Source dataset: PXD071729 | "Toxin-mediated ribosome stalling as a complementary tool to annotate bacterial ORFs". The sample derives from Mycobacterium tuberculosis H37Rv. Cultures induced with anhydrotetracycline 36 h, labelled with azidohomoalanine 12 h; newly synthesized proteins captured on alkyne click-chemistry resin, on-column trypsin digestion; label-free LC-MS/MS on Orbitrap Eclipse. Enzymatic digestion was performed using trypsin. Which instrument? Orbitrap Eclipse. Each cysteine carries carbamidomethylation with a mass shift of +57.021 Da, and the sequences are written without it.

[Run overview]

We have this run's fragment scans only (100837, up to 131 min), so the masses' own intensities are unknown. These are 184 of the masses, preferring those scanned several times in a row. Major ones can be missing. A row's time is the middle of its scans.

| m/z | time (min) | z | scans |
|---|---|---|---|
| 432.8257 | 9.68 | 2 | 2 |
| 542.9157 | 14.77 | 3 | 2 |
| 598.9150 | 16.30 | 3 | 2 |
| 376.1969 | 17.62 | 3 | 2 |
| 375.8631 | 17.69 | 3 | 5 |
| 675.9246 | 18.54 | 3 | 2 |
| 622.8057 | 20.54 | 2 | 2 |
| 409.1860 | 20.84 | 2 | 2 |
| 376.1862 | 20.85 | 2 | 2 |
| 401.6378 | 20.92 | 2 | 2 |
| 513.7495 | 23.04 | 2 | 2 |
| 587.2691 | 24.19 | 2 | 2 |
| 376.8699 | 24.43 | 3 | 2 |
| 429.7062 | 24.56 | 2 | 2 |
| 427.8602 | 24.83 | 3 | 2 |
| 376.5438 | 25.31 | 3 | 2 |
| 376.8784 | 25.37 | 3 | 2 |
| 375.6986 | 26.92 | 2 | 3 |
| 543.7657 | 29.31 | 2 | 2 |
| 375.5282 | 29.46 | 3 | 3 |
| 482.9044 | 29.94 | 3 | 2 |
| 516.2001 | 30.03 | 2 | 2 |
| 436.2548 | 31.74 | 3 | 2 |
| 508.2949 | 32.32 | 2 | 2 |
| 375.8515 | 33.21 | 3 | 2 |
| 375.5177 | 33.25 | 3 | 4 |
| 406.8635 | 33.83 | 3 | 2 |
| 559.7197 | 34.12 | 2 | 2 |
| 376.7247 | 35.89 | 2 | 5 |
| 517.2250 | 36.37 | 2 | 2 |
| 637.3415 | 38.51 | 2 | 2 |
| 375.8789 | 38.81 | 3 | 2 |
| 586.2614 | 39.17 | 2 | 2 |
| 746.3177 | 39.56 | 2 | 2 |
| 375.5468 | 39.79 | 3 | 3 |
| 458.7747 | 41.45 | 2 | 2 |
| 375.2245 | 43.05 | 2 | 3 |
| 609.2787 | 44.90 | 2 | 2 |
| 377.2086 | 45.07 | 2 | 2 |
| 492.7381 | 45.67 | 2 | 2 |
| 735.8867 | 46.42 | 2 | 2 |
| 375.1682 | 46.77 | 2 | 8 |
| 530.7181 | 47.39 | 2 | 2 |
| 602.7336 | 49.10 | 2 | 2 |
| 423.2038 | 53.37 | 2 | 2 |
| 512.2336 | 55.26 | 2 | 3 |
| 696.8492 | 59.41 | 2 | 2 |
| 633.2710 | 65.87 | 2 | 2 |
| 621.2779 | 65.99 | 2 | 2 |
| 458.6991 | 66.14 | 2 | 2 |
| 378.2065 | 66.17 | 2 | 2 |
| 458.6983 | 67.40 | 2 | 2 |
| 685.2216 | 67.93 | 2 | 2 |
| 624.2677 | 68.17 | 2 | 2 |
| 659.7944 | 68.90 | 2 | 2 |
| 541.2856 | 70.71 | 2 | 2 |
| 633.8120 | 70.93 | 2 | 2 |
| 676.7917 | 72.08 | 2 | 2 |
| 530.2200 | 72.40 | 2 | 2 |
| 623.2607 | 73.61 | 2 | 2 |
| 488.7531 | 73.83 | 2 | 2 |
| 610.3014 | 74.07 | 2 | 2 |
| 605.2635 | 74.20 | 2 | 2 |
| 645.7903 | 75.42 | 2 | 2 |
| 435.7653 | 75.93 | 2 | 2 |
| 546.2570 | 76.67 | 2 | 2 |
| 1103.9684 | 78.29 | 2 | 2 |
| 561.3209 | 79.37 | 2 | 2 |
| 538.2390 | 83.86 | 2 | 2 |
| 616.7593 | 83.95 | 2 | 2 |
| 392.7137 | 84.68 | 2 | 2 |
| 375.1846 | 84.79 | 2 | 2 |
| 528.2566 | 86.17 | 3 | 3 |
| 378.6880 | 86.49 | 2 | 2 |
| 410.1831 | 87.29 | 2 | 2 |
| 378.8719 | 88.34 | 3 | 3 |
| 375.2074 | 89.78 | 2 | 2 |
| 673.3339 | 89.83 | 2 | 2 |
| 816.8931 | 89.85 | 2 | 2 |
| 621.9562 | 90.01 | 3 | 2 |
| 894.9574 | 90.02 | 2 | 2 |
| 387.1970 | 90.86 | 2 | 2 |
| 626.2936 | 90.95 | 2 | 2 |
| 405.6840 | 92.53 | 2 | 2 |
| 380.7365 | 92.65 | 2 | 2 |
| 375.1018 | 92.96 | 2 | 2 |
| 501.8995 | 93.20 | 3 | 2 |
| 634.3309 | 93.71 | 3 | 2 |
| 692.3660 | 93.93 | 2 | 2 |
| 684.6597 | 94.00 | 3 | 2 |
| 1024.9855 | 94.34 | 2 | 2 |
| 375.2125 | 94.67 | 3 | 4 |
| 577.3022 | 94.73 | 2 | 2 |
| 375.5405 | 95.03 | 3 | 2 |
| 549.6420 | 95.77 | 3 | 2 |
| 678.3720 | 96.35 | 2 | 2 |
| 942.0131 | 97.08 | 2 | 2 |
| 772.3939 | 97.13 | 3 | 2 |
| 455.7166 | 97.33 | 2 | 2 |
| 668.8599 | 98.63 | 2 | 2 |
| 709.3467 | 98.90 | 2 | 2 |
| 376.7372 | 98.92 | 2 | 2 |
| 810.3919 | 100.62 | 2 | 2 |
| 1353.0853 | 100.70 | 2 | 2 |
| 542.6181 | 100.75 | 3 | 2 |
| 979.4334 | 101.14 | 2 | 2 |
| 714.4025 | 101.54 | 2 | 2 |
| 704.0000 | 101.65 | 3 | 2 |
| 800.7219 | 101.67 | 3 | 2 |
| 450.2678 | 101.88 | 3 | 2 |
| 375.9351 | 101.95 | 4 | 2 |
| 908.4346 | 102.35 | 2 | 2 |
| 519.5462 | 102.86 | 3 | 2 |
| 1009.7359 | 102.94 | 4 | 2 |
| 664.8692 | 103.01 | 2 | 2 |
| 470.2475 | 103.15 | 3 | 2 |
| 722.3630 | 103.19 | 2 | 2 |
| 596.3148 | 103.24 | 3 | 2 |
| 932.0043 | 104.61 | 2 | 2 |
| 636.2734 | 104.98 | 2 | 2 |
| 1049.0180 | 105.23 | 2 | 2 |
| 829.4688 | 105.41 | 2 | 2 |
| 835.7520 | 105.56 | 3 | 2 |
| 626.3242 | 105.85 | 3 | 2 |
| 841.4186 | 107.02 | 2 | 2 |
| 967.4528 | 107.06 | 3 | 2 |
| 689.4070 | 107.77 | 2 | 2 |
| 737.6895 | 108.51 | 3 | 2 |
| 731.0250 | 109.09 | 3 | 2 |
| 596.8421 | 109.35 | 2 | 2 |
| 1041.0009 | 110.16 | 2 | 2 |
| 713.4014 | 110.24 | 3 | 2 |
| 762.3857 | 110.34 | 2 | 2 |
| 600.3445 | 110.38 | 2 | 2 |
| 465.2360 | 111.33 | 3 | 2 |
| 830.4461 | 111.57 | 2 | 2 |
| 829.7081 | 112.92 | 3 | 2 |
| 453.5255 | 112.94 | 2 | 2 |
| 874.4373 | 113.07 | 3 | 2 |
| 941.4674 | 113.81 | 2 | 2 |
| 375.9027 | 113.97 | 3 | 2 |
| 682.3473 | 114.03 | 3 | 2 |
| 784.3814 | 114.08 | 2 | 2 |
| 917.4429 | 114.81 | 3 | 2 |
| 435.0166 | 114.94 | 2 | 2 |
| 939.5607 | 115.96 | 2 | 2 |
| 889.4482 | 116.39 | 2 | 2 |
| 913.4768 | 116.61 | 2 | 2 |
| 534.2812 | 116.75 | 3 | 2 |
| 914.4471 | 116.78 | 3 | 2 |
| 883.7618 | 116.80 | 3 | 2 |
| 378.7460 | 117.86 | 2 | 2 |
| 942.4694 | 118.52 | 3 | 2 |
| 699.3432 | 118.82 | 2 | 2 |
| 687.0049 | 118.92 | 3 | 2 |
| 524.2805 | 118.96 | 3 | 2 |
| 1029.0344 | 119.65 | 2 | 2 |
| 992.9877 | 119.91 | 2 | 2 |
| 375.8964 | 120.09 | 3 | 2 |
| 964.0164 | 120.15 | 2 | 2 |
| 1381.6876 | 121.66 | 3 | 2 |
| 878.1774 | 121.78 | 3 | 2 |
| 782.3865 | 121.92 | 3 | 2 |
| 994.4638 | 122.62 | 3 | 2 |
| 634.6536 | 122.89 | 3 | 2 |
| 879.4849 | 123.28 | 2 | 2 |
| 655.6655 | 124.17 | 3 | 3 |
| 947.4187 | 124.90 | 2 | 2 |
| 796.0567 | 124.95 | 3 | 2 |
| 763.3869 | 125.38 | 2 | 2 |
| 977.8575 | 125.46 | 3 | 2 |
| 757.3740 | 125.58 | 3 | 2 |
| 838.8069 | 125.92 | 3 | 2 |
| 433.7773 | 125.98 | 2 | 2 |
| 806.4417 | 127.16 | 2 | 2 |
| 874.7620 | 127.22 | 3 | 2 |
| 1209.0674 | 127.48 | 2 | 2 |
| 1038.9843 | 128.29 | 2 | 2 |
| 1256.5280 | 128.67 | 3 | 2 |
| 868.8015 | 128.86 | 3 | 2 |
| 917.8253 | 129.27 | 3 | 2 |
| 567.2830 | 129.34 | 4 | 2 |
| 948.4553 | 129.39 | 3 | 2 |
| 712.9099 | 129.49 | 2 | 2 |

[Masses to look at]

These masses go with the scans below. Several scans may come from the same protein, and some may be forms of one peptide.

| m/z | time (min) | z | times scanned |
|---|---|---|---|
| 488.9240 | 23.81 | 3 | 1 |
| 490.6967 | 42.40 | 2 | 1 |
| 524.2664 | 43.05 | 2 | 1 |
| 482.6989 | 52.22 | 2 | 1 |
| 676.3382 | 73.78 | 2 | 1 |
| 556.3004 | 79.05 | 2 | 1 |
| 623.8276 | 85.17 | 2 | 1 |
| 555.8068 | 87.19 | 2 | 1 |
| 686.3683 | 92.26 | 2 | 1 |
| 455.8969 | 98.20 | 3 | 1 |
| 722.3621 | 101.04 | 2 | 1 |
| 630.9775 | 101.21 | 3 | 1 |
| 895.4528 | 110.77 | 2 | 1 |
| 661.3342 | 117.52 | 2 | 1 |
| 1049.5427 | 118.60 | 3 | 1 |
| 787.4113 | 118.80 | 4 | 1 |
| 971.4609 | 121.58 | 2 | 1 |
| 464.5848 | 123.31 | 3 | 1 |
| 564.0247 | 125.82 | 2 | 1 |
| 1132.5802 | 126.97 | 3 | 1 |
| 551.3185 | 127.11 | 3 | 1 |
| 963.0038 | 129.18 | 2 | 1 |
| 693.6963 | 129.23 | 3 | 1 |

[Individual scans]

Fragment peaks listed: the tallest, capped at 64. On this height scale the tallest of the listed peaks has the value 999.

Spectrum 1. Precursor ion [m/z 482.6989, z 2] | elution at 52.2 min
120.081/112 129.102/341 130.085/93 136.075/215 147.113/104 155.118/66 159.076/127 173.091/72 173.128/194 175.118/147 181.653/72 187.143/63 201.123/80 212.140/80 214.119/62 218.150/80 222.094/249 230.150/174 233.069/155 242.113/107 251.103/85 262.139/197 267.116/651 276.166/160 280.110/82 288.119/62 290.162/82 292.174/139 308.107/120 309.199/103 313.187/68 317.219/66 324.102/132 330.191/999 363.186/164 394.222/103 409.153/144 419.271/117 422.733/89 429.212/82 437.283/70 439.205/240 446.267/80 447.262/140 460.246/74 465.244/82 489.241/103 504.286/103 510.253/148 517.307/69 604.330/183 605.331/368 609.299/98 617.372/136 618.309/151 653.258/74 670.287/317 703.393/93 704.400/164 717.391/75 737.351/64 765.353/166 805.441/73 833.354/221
Labelled peaks: 120.081 -> imm. F, 136.075 -> imm. Y, 262.139 -> y2, 267.116 -> a2, 363.186 -> y3, 409.153 -> internal-CFT, 510.253 -> y4, 653.258 -> y5-NH3, 670.287 -> y5, 833.354 -> y6
Best candidate: MYCFTKD
Certainty: 0.99
Alternatives: none

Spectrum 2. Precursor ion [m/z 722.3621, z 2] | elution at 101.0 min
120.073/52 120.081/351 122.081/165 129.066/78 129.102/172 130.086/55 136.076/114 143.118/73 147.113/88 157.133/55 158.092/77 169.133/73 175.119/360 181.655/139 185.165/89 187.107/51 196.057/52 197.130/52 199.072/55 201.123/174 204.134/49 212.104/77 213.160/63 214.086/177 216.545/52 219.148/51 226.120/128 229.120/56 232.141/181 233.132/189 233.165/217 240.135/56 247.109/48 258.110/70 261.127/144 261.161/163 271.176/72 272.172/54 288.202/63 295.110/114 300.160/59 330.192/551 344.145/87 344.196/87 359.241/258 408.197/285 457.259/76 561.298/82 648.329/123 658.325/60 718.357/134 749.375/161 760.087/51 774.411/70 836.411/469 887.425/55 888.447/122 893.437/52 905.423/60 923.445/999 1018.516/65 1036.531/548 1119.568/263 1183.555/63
Labelled peaks: 120.081 -> imm. F, 158.092 -> y1-NH3, 175.119 -> y1, 201.123 -> internal-LS, 233.132 -> internal-M[+15.9949]L-CO, 233.165 -> a2, 261.127 -> internal-M[+15.9949]L, 261.161 -> b2, 271.176 -> y2-NH3, 288.202 -> y2, 295.110 -> internal-FM[+15.9949], 344.196 -> b3-CH4SO, 359.241 -> y3, 408.197 -> b3, 561.298 -> y5, 648.329 -> y6, 749.375 -> y7, 836.411 -> y8, 905.423 -> y9-H2O, 923.445 -> y9, 1018.516 -> y10-H2O, 1036.531 -> y10, 1119.568 -> y11-CH4SO, 1183.555 -> y11
Best candidate: LFM[+15.9949]LSSTSSDALR
Certainty: 0.99
Alternatives: none

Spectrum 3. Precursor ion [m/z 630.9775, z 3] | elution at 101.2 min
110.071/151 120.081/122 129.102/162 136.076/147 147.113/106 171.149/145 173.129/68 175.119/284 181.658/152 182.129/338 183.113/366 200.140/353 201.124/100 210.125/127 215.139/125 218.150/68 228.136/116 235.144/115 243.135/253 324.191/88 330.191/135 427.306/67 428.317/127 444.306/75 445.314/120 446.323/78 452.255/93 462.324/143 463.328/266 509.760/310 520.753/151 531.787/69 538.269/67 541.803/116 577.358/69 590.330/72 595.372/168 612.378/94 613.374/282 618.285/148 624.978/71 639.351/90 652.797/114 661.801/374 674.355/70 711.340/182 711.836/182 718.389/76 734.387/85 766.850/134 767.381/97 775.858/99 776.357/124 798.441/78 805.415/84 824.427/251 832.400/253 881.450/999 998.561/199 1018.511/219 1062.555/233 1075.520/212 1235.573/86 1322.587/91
Labelled peaks: 110.071 -> imm. H, 136.076 -> imm. Y, 175.119 -> y1, 200.140 -> a2, 210.125 -> b2-H2O, 215.139 -> internal-LT, 228.136 -> b2, 243.135 -> internal-LE, 324.191 -> b3-NH3, 452.255 -> b4-H2O, 509.760 -> y10++, 538.269 -> y11++, 618.285 -> y12++, 624.978 -> p-H2O+++, 639.351 -> y5, 652.797 -> y13-H2O++, 661.801 -> y13++, 711.340 -> y14++, 711.836 -> y14++ M+1, 766.850 -> y15-H2O++, 775.858 -> y15++, 776.357 -> y15++ M+1, 824.427 -> y8, 832.400 -> y16++, 881.450 -> y9, 1018.511 -> y10, 1235.573 -> y12, 1322.587 -> y13
Best candidate: QVLEVSCGHGGGASYLTR
Certainty: 0.99
Alternatives: none

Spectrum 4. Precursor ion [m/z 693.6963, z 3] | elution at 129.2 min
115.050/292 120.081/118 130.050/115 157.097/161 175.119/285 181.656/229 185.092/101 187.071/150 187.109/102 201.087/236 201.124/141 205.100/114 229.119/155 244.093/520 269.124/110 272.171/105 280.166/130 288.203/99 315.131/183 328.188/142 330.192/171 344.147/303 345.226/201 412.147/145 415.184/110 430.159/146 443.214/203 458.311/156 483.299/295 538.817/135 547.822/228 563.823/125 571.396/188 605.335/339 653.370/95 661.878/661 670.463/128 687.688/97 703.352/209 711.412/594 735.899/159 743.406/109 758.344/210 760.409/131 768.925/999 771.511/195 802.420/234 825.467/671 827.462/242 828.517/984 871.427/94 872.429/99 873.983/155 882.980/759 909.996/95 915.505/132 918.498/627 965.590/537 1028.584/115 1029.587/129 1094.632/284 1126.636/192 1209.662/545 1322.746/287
Labelled peaks: 115.050 -> b2, 175.119 -> y1, 187.071 -> internal-GE, 201.087 -> internal-EA, 201.124 -> internal-TV, 229.119 -> internal-DL, 244.093 -> b3, 315.131 -> b4, 328.188 -> internal-LDV, 344.147 -> internal-DLD, 345.226 -> y3, 412.147 -> b5-H2O, 415.184 -> internal-ADLD, 430.159 -> b5, 443.214 -> internal-DLDV, 458.311 -> y4, 483.299 -> y9++, 538.817 -> y10-H2O++, 547.822 -> y10++, 571.396 -> y5, 605.335 -> y11++, 653.370 -> y12-NH3++, 661.878 -> y12++, 670.463 -> y6, 687.688 -> p-H2O+++, 711.412 -> y13++, 760.409 -> y14-NH3++, 768.925 -> y14++, 771.511 -> y7, 825.467 -> y15++, 873.983 -> y16-H2O++, 882.980 -> y16++, 918.498 -> y17++, 965.590 -> y9, 1094.632 -> y10, 1209.662 -> y11, 1322.746 -> y12
Best candidate: GGEADLDVLDEHGTVLLAVR
Certainty: 0.99
Alternatives: none

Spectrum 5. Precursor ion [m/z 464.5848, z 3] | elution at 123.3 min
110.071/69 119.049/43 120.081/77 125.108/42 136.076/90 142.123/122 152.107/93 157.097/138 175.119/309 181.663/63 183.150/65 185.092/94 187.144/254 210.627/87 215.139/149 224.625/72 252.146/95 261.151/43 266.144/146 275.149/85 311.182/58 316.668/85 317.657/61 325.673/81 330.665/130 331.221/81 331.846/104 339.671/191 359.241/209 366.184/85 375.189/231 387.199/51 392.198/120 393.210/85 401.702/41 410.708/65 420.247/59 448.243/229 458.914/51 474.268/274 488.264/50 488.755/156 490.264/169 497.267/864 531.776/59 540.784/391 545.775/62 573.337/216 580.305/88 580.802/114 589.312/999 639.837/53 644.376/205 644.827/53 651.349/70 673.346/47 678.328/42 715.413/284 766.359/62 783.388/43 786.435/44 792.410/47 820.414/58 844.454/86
Labelled peaks: 110.071 -> imm. H, 157.097 -> internal-PS-CO, 175.119 -> y1, 185.092 -> internal-PS, 187.144 -> a2, 215.139 -> b2, 331.221 -> y2, 392.198 -> y6++, 393.210 -> y10+++, 458.914 -> p-NH3+++, 488.264 -> y8-H2O++, 488.755 -> y8-NH3++, 497.267 -> y8++, 531.776 -> y9-H2O++, 540.784 -> y9++, 580.305 -> y10-H2O++, 580.802 -> y10-NH3++, 589.312 -> y4, 639.837 -> y11++, 766.359 -> y6-NH3, 783.388 -> y6
Best candidate: LTPSPLGHEERR
Certainty: 0.99
Alternatives: none
Probable second peptide in the scan: RPGHTEAAVDLAR, 3+, precursor 464.92. Ions: 311.182 -> b3, 359.241 -> y3, 448.243 -> b4, 474.268 -> y4, 573.337 -> y5, 644.376 -> y6, 715.413 -> y7, 820.414 -> b8, 844.454 -> y8

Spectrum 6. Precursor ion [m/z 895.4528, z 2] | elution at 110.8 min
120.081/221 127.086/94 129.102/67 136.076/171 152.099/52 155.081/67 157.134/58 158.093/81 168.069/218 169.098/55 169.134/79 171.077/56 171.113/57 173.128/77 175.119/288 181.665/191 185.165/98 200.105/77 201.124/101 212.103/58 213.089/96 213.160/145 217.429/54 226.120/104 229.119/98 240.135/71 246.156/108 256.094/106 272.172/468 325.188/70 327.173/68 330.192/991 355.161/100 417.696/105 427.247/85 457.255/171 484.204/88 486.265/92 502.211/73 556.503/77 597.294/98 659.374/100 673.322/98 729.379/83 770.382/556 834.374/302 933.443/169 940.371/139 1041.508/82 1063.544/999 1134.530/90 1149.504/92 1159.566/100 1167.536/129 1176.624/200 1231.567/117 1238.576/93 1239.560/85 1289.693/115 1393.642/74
Labelled peaks: nothing assigned
Best candidate: not identified

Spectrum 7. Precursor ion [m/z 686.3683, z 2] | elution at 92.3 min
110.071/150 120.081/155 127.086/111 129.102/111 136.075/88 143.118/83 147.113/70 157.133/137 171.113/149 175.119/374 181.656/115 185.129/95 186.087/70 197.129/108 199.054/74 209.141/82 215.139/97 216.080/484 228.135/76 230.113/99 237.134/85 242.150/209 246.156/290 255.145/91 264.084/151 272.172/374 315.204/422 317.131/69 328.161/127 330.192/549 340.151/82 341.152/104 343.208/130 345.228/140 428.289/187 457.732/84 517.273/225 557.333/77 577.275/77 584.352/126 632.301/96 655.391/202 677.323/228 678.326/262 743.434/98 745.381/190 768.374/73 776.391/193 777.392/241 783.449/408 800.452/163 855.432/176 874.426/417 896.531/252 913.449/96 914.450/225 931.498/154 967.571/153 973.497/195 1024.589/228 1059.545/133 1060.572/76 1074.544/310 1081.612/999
Labelled peaks: 129.102 -> y1-H2O, 147.113 -> y1, 157.133 -> a2, 185.129 -> b2, 242.150 -> b3, 315.204 -> y3, 428.289 -> y4, 457.732 -> y9-NH3++, 557.333 -> y5, 743.434 -> y7, 800.452 -> y8, 931.498 -> y9, 1059.545 -> y11
Best candidate: IAGAGAMGSVELPAK
Certainty: 0.99
Alternatives: none
Probable second peptide in the scan: GLGATVELDGDVAR, 2+, precursor 686.86. Ions: 171.113 -> b2, 175.119 -> y1, 228.135 -> b3, 246.156 -> y2, 345.228 -> y3, 517.273 -> y5, 632.301 -> y6, 745.381 -> y7, 874.426 -> y8, 973.497 -> y9, 1074.544 -> y10

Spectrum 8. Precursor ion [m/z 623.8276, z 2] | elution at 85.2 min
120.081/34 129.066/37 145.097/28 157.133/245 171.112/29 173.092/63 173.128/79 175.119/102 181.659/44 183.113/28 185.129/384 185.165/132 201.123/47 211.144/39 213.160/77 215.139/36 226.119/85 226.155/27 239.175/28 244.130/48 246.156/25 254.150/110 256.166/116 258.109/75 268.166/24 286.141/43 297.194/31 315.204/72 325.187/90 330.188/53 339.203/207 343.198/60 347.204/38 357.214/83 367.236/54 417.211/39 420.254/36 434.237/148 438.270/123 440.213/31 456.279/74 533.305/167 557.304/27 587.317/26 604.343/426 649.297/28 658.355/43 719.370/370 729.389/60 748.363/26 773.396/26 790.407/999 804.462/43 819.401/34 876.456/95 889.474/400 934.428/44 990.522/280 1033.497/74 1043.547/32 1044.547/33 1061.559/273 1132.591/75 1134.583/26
Labelled peaks: 120.081 -> imm. F, 129.066 -> b2, 201.123 -> y2-NH3, 258.109 -> b3, 297.194 -> y3-H2O, 315.204 -> y3, 557.304 -> y6, 658.355 -> y7, 729.389 -> y8, 876.456 -> y9
Best candidate: GAEIFATAGNPAK
Certainty: 0.90
Alternatives: none
Probable second peptide in the scan: LAATVADAVSTAR, 2+, precursor 623.34. Ions: 175.119 -> y1, 185.129 -> b2, 246.156 -> y2, 256.166 -> b3, 347.204 -> y3, 357.214 -> b4, 434.237 -> y4, 456.279 -> b5, 533.305 -> y5, 604.343 -> y6, 719.370 -> y7, 790.407 -> y8, 889.474 -> y9, 990.522 -> y10, 1061.559 -> y11, 1132.591 -> y12

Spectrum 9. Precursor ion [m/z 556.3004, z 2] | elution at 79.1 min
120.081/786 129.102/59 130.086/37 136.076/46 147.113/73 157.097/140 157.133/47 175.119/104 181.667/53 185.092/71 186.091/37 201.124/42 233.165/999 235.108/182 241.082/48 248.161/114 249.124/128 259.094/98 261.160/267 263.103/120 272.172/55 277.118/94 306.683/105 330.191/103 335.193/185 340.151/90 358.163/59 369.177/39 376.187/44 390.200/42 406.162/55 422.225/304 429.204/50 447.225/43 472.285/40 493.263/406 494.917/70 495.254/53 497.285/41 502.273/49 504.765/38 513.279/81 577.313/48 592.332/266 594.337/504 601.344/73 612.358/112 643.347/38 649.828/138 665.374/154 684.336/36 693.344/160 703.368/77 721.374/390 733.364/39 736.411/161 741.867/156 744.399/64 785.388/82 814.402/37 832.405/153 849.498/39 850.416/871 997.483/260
Labelled peaks: 120.081 -> imm. F, 175.119 -> y1, 235.108 -> a2, 263.103 -> b2, 376.187 -> b3, 447.225 -> b4, 497.285 -> y4, 577.313 -> y5-NH3, 594.337 -> y5, 665.374 -> y6, 736.411 -> y7, 849.498 -> y8
Best candidate: N[+0.9840]FLAAPPPQR
Certainty: 0.98
Alternatives: none

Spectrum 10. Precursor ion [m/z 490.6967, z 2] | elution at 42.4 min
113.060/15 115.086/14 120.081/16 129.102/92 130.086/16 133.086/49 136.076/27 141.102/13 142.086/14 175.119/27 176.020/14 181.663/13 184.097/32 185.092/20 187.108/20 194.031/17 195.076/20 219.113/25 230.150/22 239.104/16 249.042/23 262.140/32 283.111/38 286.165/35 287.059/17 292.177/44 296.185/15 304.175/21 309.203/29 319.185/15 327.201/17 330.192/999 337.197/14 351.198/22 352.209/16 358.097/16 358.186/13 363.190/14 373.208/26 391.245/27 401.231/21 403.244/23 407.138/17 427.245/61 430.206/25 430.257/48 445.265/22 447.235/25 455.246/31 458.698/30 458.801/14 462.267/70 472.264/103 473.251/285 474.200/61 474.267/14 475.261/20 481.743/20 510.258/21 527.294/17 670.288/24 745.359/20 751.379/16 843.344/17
Relative to scan 1, the neutral mass is about 16.00 Da heavier. Shared peaks include scan 1's y2, y3, y4 and y5.
Labelled peaks: 120.081 -> imm. F, 136.076 -> imm. Y, 262.140 -> y2, 283.111 -> a2, 363.190 -> y3, 407.138 -> b3-CH4SO, 458.698 -> p-CH4SO++, 510.258 -> y4, 670.288 -> y5
Best candidate: M[+15.9949]YCFTKD
Certainty: 0.90
Alternatives: none

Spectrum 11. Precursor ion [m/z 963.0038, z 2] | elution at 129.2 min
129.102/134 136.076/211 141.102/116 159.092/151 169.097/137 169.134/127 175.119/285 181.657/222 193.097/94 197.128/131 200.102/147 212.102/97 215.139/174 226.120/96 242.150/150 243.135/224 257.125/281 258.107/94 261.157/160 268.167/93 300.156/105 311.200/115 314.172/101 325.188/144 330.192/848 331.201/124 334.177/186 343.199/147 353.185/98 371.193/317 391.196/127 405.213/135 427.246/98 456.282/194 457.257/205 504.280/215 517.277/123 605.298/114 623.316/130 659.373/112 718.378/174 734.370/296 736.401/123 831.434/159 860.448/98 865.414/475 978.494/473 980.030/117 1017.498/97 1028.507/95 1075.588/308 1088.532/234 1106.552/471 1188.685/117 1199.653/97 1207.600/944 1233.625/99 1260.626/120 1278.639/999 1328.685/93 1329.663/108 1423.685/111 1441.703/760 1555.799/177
Labelled peaks: 159.092 -> imm. W, 175.119 -> y1, 200.102 -> b2, 257.125 -> b3, 353.185 -> b4-NH3, 517.277 -> y5, 1017.498 -> y9, 1088.532 -> y10, 1441.703 -> y14-NH3, 1555.799 -> y15
Best candidate: AQGLPVSAIAWGAWGEVGR
Certainty: 0.90
Alternatives: none

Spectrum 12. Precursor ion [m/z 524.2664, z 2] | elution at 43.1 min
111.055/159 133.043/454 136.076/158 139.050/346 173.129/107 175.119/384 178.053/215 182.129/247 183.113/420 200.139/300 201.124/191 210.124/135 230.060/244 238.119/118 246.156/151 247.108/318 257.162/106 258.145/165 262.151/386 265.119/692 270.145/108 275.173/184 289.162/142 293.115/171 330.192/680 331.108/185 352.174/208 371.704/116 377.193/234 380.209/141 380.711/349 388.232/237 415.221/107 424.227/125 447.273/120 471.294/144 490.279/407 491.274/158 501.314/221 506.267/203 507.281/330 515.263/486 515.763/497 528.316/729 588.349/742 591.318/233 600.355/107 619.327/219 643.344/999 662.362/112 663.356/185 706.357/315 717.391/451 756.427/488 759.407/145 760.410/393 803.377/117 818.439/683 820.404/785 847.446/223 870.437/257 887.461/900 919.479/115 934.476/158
Labelled peaks: 175.119 -> y1, 200.139 -> a2, 210.124 -> b2-H2O, 246.156 -> y2, 377.193 -> y3, 490.279 -> y4, 515.263 -> p-H2O++, 515.763 -> p-NH3++, 619.327 -> y5, 706.357 -> y6, 803.377 -> y7-NH3, 820.404 -> y7, 919.479 -> y8
Best candidate: QVNSELMAR
Certainty: 0.99
Alternatives: none

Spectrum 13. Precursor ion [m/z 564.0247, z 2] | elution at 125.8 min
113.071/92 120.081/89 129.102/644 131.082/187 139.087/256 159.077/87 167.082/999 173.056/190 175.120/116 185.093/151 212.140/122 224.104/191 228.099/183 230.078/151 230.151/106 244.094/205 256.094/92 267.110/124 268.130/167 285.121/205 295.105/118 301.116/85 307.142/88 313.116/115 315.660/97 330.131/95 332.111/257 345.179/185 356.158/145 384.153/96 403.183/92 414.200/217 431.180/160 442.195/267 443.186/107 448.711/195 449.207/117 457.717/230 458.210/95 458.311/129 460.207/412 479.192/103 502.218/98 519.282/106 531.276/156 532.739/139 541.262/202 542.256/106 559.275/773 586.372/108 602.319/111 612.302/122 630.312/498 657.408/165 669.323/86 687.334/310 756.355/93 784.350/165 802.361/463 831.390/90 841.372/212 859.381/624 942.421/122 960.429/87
Labelled peaks: nothing assigned
Best candidate: none found

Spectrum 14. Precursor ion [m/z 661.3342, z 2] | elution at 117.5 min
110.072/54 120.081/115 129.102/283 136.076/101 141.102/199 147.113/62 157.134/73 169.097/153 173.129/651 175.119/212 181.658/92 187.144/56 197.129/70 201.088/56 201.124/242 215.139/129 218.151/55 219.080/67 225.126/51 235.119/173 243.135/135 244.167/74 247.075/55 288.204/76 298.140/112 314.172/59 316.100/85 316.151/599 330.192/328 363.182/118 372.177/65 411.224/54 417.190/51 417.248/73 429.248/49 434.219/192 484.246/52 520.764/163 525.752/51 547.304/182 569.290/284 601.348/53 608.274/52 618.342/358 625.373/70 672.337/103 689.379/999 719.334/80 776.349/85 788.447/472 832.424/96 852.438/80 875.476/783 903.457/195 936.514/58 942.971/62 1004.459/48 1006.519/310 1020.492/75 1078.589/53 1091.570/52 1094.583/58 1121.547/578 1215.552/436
Labelled peaks: 173.129 -> a2, 175.119 -> y1, 201.124 -> b2, 219.080 -> internal-MS, 247.075 -> internal-DM, 298.140 -> b3-H2O, 316.151 -> b3, 363.182 -> y3, 417.190 -> y4-NH3, 434.219 -> y4, 547.304 -> y5, 618.342 -> y6, 689.379 -> y7, 788.447 -> y8, 875.476 -> y9, 1006.519 -> y10, 1121.547 -> y11
Best candidate: SLDMSVAALAGMR
Certainty: 0.99
Alternatives: none

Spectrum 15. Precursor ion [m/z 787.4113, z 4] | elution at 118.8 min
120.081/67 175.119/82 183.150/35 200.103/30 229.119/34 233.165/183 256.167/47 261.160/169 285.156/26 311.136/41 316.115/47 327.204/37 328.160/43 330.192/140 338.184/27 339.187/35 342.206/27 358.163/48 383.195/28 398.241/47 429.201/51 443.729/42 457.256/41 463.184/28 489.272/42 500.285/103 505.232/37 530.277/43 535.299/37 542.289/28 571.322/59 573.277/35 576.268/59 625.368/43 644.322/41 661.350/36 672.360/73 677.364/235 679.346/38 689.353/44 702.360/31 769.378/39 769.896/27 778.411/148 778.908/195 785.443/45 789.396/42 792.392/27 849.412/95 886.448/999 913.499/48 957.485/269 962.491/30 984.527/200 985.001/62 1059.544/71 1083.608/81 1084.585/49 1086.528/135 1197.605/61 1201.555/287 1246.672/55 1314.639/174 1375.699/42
Labelled peaks: 175.119 -> y1, 256.167 -> b3, 327.204 -> b4, 338.184 -> y2, 339.187 -> y5++, 398.241 -> b5, 530.277 -> y9++, 625.368 -> b8, 677.364 -> y5, 679.346 -> y13-H2O++, 792.392 -> y6, 849.412 -> y7, 962.491 -> y8, 1059.544 -> y9, 1197.605 -> y23++, 1375.699 -> y13
Best candidate: AALAAAGVQPETVGVVEAHGTGTPIGDPIEYR
Certainty: 0.90
Alternatives: none
Probable second peptide in the scan: FLLDEAPSMAPLDR, 2+, precursor 787.90. Ions: 261.160 -> b2, 489.272 -> b4, 500.285 -> y4, 571.322 -> y5, 689.353 -> b6, 702.360 -> y6, 789.396 -> y7, 886.448 -> y8, 957.485 -> y9, 1086.528 -> y10, 1201.555 -> y11, 1314.639 -> y12

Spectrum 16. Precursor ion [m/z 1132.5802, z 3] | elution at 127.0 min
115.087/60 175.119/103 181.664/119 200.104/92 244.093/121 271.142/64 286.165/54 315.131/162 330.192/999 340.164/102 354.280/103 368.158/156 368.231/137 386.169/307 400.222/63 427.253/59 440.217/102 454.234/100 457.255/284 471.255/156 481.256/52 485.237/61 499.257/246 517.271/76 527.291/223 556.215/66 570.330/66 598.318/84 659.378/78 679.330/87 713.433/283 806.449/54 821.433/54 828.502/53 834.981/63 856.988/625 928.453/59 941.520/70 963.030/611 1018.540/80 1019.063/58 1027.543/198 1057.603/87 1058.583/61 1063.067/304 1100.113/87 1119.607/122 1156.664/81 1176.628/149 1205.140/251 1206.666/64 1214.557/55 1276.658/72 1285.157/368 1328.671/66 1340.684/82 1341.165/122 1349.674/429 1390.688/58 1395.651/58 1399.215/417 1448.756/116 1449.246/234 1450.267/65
Labelled peaks: 115.087 -> a2, 175.119 -> y1, 200.104 -> b3, 244.093 -> internal-GAD, 271.142 -> b4, 315.131 -> internal-AGAD, 368.158 -> b5-H2O, 368.231 -> y3-NH3, 386.169 -> b5, 427.253 -> internal-DIVV, 471.255 -> a6, 499.257 -> b6, 570.330 -> y12-NH3++, 598.318 -> b7, 713.433 -> y14++, 806.449 -> y16++, 828.502 -> y8, 856.988 -> y17++, 963.030 -> y19++, 1018.540 -> y20-H2O++, 1027.543 -> y20++, 1057.603 -> y11, 1063.067 -> y21++, 1119.607 -> y22++, 1156.664 -> y12, 1176.628 -> y23++, 1205.140 -> y24++, 1276.658 -> y25-NH3++, 1285.157 -> y25++, 1340.684 -> y26-H2O++, 1341.165 -> y26-NH3++, 1349.674 -> y26++, 1390.688 -> y27-NH3++, 1399.215 -> y27++, 1448.756 -> y28++, 1449.246 -> y28++ M+1
Best candidate: AAGADIVVECGNIAEPDTADRLVSAATATGLPLR at M+1
Certainty: 0.99
Alternatives: none

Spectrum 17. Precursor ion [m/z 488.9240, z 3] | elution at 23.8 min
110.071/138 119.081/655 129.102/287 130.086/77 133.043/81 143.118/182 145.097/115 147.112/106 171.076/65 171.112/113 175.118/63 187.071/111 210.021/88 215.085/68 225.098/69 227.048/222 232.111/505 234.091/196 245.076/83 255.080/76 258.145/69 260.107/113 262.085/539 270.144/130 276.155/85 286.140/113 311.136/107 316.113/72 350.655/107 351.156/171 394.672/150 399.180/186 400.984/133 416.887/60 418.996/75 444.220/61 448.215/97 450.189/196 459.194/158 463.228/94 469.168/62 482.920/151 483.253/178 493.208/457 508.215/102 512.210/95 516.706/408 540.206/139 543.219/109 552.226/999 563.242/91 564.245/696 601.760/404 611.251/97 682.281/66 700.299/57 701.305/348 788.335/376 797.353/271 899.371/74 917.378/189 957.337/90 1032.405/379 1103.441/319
Labelled peaks: 110.071 -> imm. H, 175.118 -> y1, 311.136 -> b3-NH3, 350.655 -> y6++, 399.180 -> y7++, 448.215 -> y4, 463.228 -> y8++, 482.920 -> p-H2O+++, 483.253 -> p-H2O+++ M+1, 563.242 -> y5, 700.299 -> y6, 797.353 -> y7
Best candidate: QAQIVKPHDSGER
Certainty: 0.90
Alternatives: none
Probable second peptide in the scan: TCVADESHAGCEK, 3+, precursor 488.54. Ions: 147.112 -> y1, 262.085 -> b2, 276.155 -> y2, 493.208 -> y4, 564.245 -> y5, 701.305 -> y6, 788.335 -> y7, 917.378 -> y8, 1032.405 -> y9, 1103.441 -> y10

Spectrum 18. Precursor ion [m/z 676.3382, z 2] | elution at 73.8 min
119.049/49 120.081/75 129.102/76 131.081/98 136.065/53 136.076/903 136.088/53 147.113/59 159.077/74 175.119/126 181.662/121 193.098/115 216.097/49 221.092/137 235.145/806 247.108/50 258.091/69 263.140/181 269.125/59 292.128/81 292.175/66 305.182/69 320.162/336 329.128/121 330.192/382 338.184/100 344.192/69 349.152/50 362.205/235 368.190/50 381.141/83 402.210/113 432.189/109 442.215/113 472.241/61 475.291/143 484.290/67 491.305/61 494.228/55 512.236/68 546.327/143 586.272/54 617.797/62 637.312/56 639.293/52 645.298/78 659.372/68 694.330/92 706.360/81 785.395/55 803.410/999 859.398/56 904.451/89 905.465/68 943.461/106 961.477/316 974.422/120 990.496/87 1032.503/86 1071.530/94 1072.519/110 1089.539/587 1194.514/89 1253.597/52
Labelled peaks: 129.102 -> y1-H2O, 136.076 -> imm. Y, 147.113 -> y1, 193.098 -> internal-YG-CO, 221.092 -> internal-YG, 235.145 -> a2, 258.091 -> internal-PC, 263.140 -> b2, 292.128 -> internal-YGA, 305.182 -> y3, 320.162 -> b3, 329.128 -> internal-PCA, 344.192 -> y4-H2O, 349.152 -> internal-YGAG, 362.205 -> y4, 402.210 -> y8++, 442.215 -> internal-PCAL, 472.241 -> y10-H2O++, 475.291 -> y5, 546.327 -> y6, 617.797 -> y13-H2O++, 706.360 -> y7, 785.395 -> y8-H2O, 803.410 -> y8, 904.451 -> y9, 943.461 -> y10-H2O, 961.477 -> y10, 1071.530 -> y12-H2O, 1072.519 -> y12-NH3, 1089.539 -> y12
Best candidate: VYGAGTPCALGSAK
Certainty: 0.99
Alternatives: none
Probable second peptide in the scan: SAGYDDVSYGYR, 2+, precursor 676.79. Ions: 159.077 -> b2, 175.119 -> y1, 216.097 -> b3, 338.184 -> y2, 645.298 -> y5, 859.398 -> y7, 974.422 -> y8, 1194.514 -> y10

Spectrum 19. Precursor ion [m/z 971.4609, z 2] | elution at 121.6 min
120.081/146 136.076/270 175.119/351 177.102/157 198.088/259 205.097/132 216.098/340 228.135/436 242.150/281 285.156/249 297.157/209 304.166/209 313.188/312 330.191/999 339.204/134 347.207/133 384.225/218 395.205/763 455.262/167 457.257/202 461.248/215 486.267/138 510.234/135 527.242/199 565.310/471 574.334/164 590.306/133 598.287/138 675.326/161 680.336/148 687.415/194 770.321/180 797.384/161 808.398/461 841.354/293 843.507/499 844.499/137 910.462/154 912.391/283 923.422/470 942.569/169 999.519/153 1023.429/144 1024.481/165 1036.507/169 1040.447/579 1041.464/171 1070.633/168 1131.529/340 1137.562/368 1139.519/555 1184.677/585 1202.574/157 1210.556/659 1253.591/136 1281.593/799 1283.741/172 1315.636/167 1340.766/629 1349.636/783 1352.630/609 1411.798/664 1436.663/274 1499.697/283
Labelled peaks: 120.081 -> imm. F, 136.076 -> imm. Y, 175.119 -> y1, 198.088 -> b2-H2O, 216.098 -> b2, 297.157 -> b3-H2O, 395.205 -> y3, 510.234 -> y4, 770.321 -> y6, 841.354 -> y7, 912.391 -> y8, 1023.429 -> y9-NH3, 1040.447 -> y9, 1139.519 -> y10, 1210.556 -> y11, 1281.593 -> y12, 1352.630 -> y13, 1499.697 -> y14
Best candidate: NTVQFAAAVQAAMEDGYR
Certainty: 0.99
Alternatives: none
Probable second peptide in the scan: AAVAAASDGTIALLSYSPDTLDQDFATAR, 3+, precursor 971.15. Ions: 242.150 -> b3, 313.188 -> b4, 347.207 -> y3, 384.225 -> b5, 455.262 -> b6, 565.310 -> y5, 680.336 -> y6, 808.398 -> y7, 923.422 -> y8, 999.519 -> b12, 1036.507 -> y9, 1137.562 -> y10, 1349.636 -> y12, 1436.663 -> y13

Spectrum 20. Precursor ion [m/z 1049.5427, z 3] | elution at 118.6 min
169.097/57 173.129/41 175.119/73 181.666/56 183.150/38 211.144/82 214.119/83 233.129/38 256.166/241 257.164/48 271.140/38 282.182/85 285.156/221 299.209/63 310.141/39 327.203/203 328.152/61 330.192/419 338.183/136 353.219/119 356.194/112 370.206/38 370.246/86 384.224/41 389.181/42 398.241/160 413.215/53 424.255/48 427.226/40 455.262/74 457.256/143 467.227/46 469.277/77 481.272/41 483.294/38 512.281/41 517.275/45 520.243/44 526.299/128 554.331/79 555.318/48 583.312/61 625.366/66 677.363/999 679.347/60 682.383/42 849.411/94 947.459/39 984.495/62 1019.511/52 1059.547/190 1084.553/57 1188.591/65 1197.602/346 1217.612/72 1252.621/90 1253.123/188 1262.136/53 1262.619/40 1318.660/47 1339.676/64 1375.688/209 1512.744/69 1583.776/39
The same neutral mass as scan 15, in a different charge state and at about the same time. Shared peaks include that scan's b8, y1, y2, y5, y7, y9, y13 and y23++.
Labelled peaks: 175.119 -> y1, 183.150 -> internal-PI-CO, 211.144 -> internal-PI, 214.119 -> internal-AAA, 256.166 -> b3, 271.140 -> internal-AAAG, 285.156 -> internal-GVQ, 299.209 -> a4, 310.141 -> internal-PET-H2O, 327.203 -> b4, 328.152 -> internal-PET, 338.183 -> y2, 356.194 -> internal-AGVQ, 370.246 -> a5, 398.241 -> b5, 467.227 -> y3, 469.277 -> b6, 526.299 -> b7, 583.312 -> internal-PETVGV, 625.366 -> b8, 677.363 -> y5, 679.347 -> y13-H2O++, 849.411 -> y7, 984.495 -> y19++, 1059.547 -> y9, 1084.553 -> y21++, 1188.591 -> y23-H2O++, 1197.602 -> y23++, 1217.612 -> y11, 1252.621 -> y24-H2O++, 1253.123 -> y24-NH3++, 1318.660 -> y12, 1339.676 -> y26++, 1375.688 -> y13, 1512.744 -> y14, 1583.776 -> y15
Best candidate: AALAAAGVQPETVGVVEAHGTGTPIGDPIEYR
Certainty: 0.99
Alternatives: none

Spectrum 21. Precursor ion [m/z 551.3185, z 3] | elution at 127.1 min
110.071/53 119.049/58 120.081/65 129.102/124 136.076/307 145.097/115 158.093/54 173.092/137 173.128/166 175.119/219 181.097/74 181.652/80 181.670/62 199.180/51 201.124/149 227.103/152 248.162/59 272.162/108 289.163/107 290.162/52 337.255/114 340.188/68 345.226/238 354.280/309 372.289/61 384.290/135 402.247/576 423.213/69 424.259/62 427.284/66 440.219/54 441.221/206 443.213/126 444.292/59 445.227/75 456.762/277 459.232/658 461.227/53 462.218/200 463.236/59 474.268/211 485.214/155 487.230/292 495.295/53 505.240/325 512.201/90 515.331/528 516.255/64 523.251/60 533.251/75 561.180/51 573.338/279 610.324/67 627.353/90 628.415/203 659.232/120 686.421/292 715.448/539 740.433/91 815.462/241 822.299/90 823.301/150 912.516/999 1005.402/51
Labelled peaks: 145.097 -> a2, 158.093 -> y1-NH3, 173.092 -> b2, 175.119 -> y1, 272.162 -> b3, 340.188 -> internal-LPE, 345.226 -> y3, 424.259 -> b5-H2O, 456.762 -> y8++, 474.268 -> y4, 495.295 -> b6-H2O, 573.338 -> y5, 610.324 -> b7-NH3, 627.353 -> b7, 686.421 -> y6, 740.433 -> b8, 815.462 -> y7, 912.516 -> y8
Best candidate: TAVVAANLPELVEGLR
Certainty: 0.99
Alternatives: none

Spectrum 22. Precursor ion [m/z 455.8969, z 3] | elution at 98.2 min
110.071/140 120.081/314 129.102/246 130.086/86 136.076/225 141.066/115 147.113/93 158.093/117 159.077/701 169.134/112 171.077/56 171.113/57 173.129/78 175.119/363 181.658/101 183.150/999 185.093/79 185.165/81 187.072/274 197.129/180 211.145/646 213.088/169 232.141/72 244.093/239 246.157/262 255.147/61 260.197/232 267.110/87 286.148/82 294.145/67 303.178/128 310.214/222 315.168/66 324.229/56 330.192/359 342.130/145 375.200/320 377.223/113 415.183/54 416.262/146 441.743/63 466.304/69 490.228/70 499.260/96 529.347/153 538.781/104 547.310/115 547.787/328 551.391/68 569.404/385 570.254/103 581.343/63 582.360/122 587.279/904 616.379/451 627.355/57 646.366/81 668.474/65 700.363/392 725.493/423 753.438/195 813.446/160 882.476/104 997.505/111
Labelled peaks: 110.071 -> imm. H, 129.102 -> a2, 158.093 -> y1-NH3, 175.119 -> y1, 232.141 -> y2, 303.178 -> y3, 342.130 -> internal-PDE, 377.223 -> y7++, 416.262 -> y4, 441.743 -> y8++, 499.260 -> y9++, 529.347 -> y5, 538.781 -> y10-H2O++, 547.787 -> y10++, 587.279 -> b12-H2O++, 616.379 -> y6, 753.438 -> y7, 882.476 -> y8, 997.505 -> y9
Best candidate: VGDPDEHSLLAGR
Certainty: 0.99
Alternatives: none
Probable second peptide in the scan: DAGVLPVLK, 2+, precursor 456.28. Ions: 147.113 -> y1, 187.072 -> b2, 244.093 -> b3, 260.197 -> y2, 569.404 -> y5, 668.474 -> y6, 725.493 -> y7

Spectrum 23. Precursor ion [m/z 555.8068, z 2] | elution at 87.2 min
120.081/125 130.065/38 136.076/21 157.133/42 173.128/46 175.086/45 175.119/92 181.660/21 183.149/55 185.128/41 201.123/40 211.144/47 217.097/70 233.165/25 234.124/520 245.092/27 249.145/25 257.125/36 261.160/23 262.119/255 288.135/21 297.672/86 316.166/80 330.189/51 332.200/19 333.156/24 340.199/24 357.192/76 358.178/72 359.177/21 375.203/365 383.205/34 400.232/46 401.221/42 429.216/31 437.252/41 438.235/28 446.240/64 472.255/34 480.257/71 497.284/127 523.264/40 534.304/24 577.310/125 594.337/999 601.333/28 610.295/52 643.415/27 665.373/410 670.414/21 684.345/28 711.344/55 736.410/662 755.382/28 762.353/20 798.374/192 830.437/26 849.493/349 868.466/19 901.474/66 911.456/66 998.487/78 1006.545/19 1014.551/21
Against scan 9, the neutral mass is about 0.99 Da lighter. Recurring here: scan 9's y1, y4, y5, y6, y7 and y8. Moved by the same mass: that scan's b2 to 262.119, b3 to 375.203, b4 to 446.240.
Labelled peaks: 120.081 -> imm. F, 157.133 -> internal-LA-CO, 175.119 -> y1, 185.128 -> internal-LA, 233.165 -> internal-FL-CO, 234.124 -> a2, 245.092 -> b2-NH3, 261.160 -> internal-FL, 262.119 -> b2, 297.672 -> y5++, 332.200 -> internal-FLA, 357.192 -> b3-H2O, 358.178 -> b3-NH3, 375.203 -> b3, 383.205 -> y3-NH3, 400.232 -> y3, 429.216 -> b4-NH3, 446.240 -> b4, 480.257 -> y4-NH3, 497.284 -> y4, 577.310 -> y5-NH3, 594.337 -> y5, 665.373 -> y6, 736.410 -> y7, 849.493 -> y8
Best candidate: NFLAAPPPQR
Certainty: 0.99
Alternatives: none
Probable second peptide in the scan: ISISTSGGSFR, 2+, precursor 556.29. Ions: 201.123 -> b2, 523.264 -> y5, 610.295 -> y6, 711.344 -> y7, 798.374 -> y8, 911.456 -> y9, 998.487 -> y10

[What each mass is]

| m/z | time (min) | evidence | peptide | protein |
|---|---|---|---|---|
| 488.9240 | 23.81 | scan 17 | QAQIVKPHDSGER | mas |
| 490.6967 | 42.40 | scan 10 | M[+15.9949]YCFTKD | Rv2952 |
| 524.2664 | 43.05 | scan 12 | QVNSELMAR | mas |
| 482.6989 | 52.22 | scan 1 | MYCFTKD | Rv2952 |
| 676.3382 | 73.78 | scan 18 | VYGAGTPCALGSAK | mas |
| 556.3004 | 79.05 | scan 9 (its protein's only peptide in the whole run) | N[+0.9840]FLAAPPPQR | TB8.4 (rests on one peptide) |
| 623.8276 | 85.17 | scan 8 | GAEIFATAGNPAK | mas |
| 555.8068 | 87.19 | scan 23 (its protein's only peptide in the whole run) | NFLAAPPPQR | TB8.4 (rests on one peptide) |
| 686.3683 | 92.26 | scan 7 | IAGAGAMGSVELPAK | mas |
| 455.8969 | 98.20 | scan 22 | VGDPDEHSLLAGR | mas |
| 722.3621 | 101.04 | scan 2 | LFM[+15.9949]LSSTSSDALR | mas |
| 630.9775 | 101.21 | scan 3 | QVLEVSCGHGGGASYLTR | Rv2952 |
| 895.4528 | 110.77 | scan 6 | no label | - |
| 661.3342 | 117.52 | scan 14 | SLDMSVAALAGMR | mas |
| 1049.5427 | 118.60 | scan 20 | AALAAAGVQPETVGVVEAHGTGTPIGDPIEYR | mas |
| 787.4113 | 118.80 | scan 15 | AALAAAGVQPETVGVVEAHGTGTPIGDPIEYR | mas |
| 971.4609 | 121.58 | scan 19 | NTVQFAAAVQAAMEDGYR | mas |
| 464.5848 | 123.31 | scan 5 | LTPSPLGHEERR | mas |
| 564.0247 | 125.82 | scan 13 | no label | - |
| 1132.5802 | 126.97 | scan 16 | AAGADIVVECGNIAEPDTADRLVSAATATGLPLR at M+1 | mas |
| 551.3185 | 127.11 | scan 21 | TAVVAANLPELVEGLR | mas |
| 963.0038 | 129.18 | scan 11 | AQGLPVSAIAWGAWGEVGR | mas |
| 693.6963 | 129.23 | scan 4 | GGEADLDVLDEHGTVLLAVR | mas |

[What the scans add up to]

- Scans 1, 3 and 10: 2 peptides of Phthiotriol/phenolphthiotriol dimycocerosates methyltransferase (Rv2952, P9WIN3). These scans cover residues 83-100 and 264-270 of its 270 residues.
- Scans 2, 4, 5, 7, 8, 11, 12, 14, 15, 16, 17, 18, 19, 20, 21 and 22: 15 peptides of Probable multifunctional mycocerosic acid synthase membrane-associated Mas (mas, I6Y231). These scans cover residues 294-325, 330-343, 449-461, 498-513, 655-678, 779-796, 817-829, 1149-1168, 1283-1295, 1324-1336, 1399-1410, 1583-1595, 1813-1846 and 1928-1946 of its 2111 residues.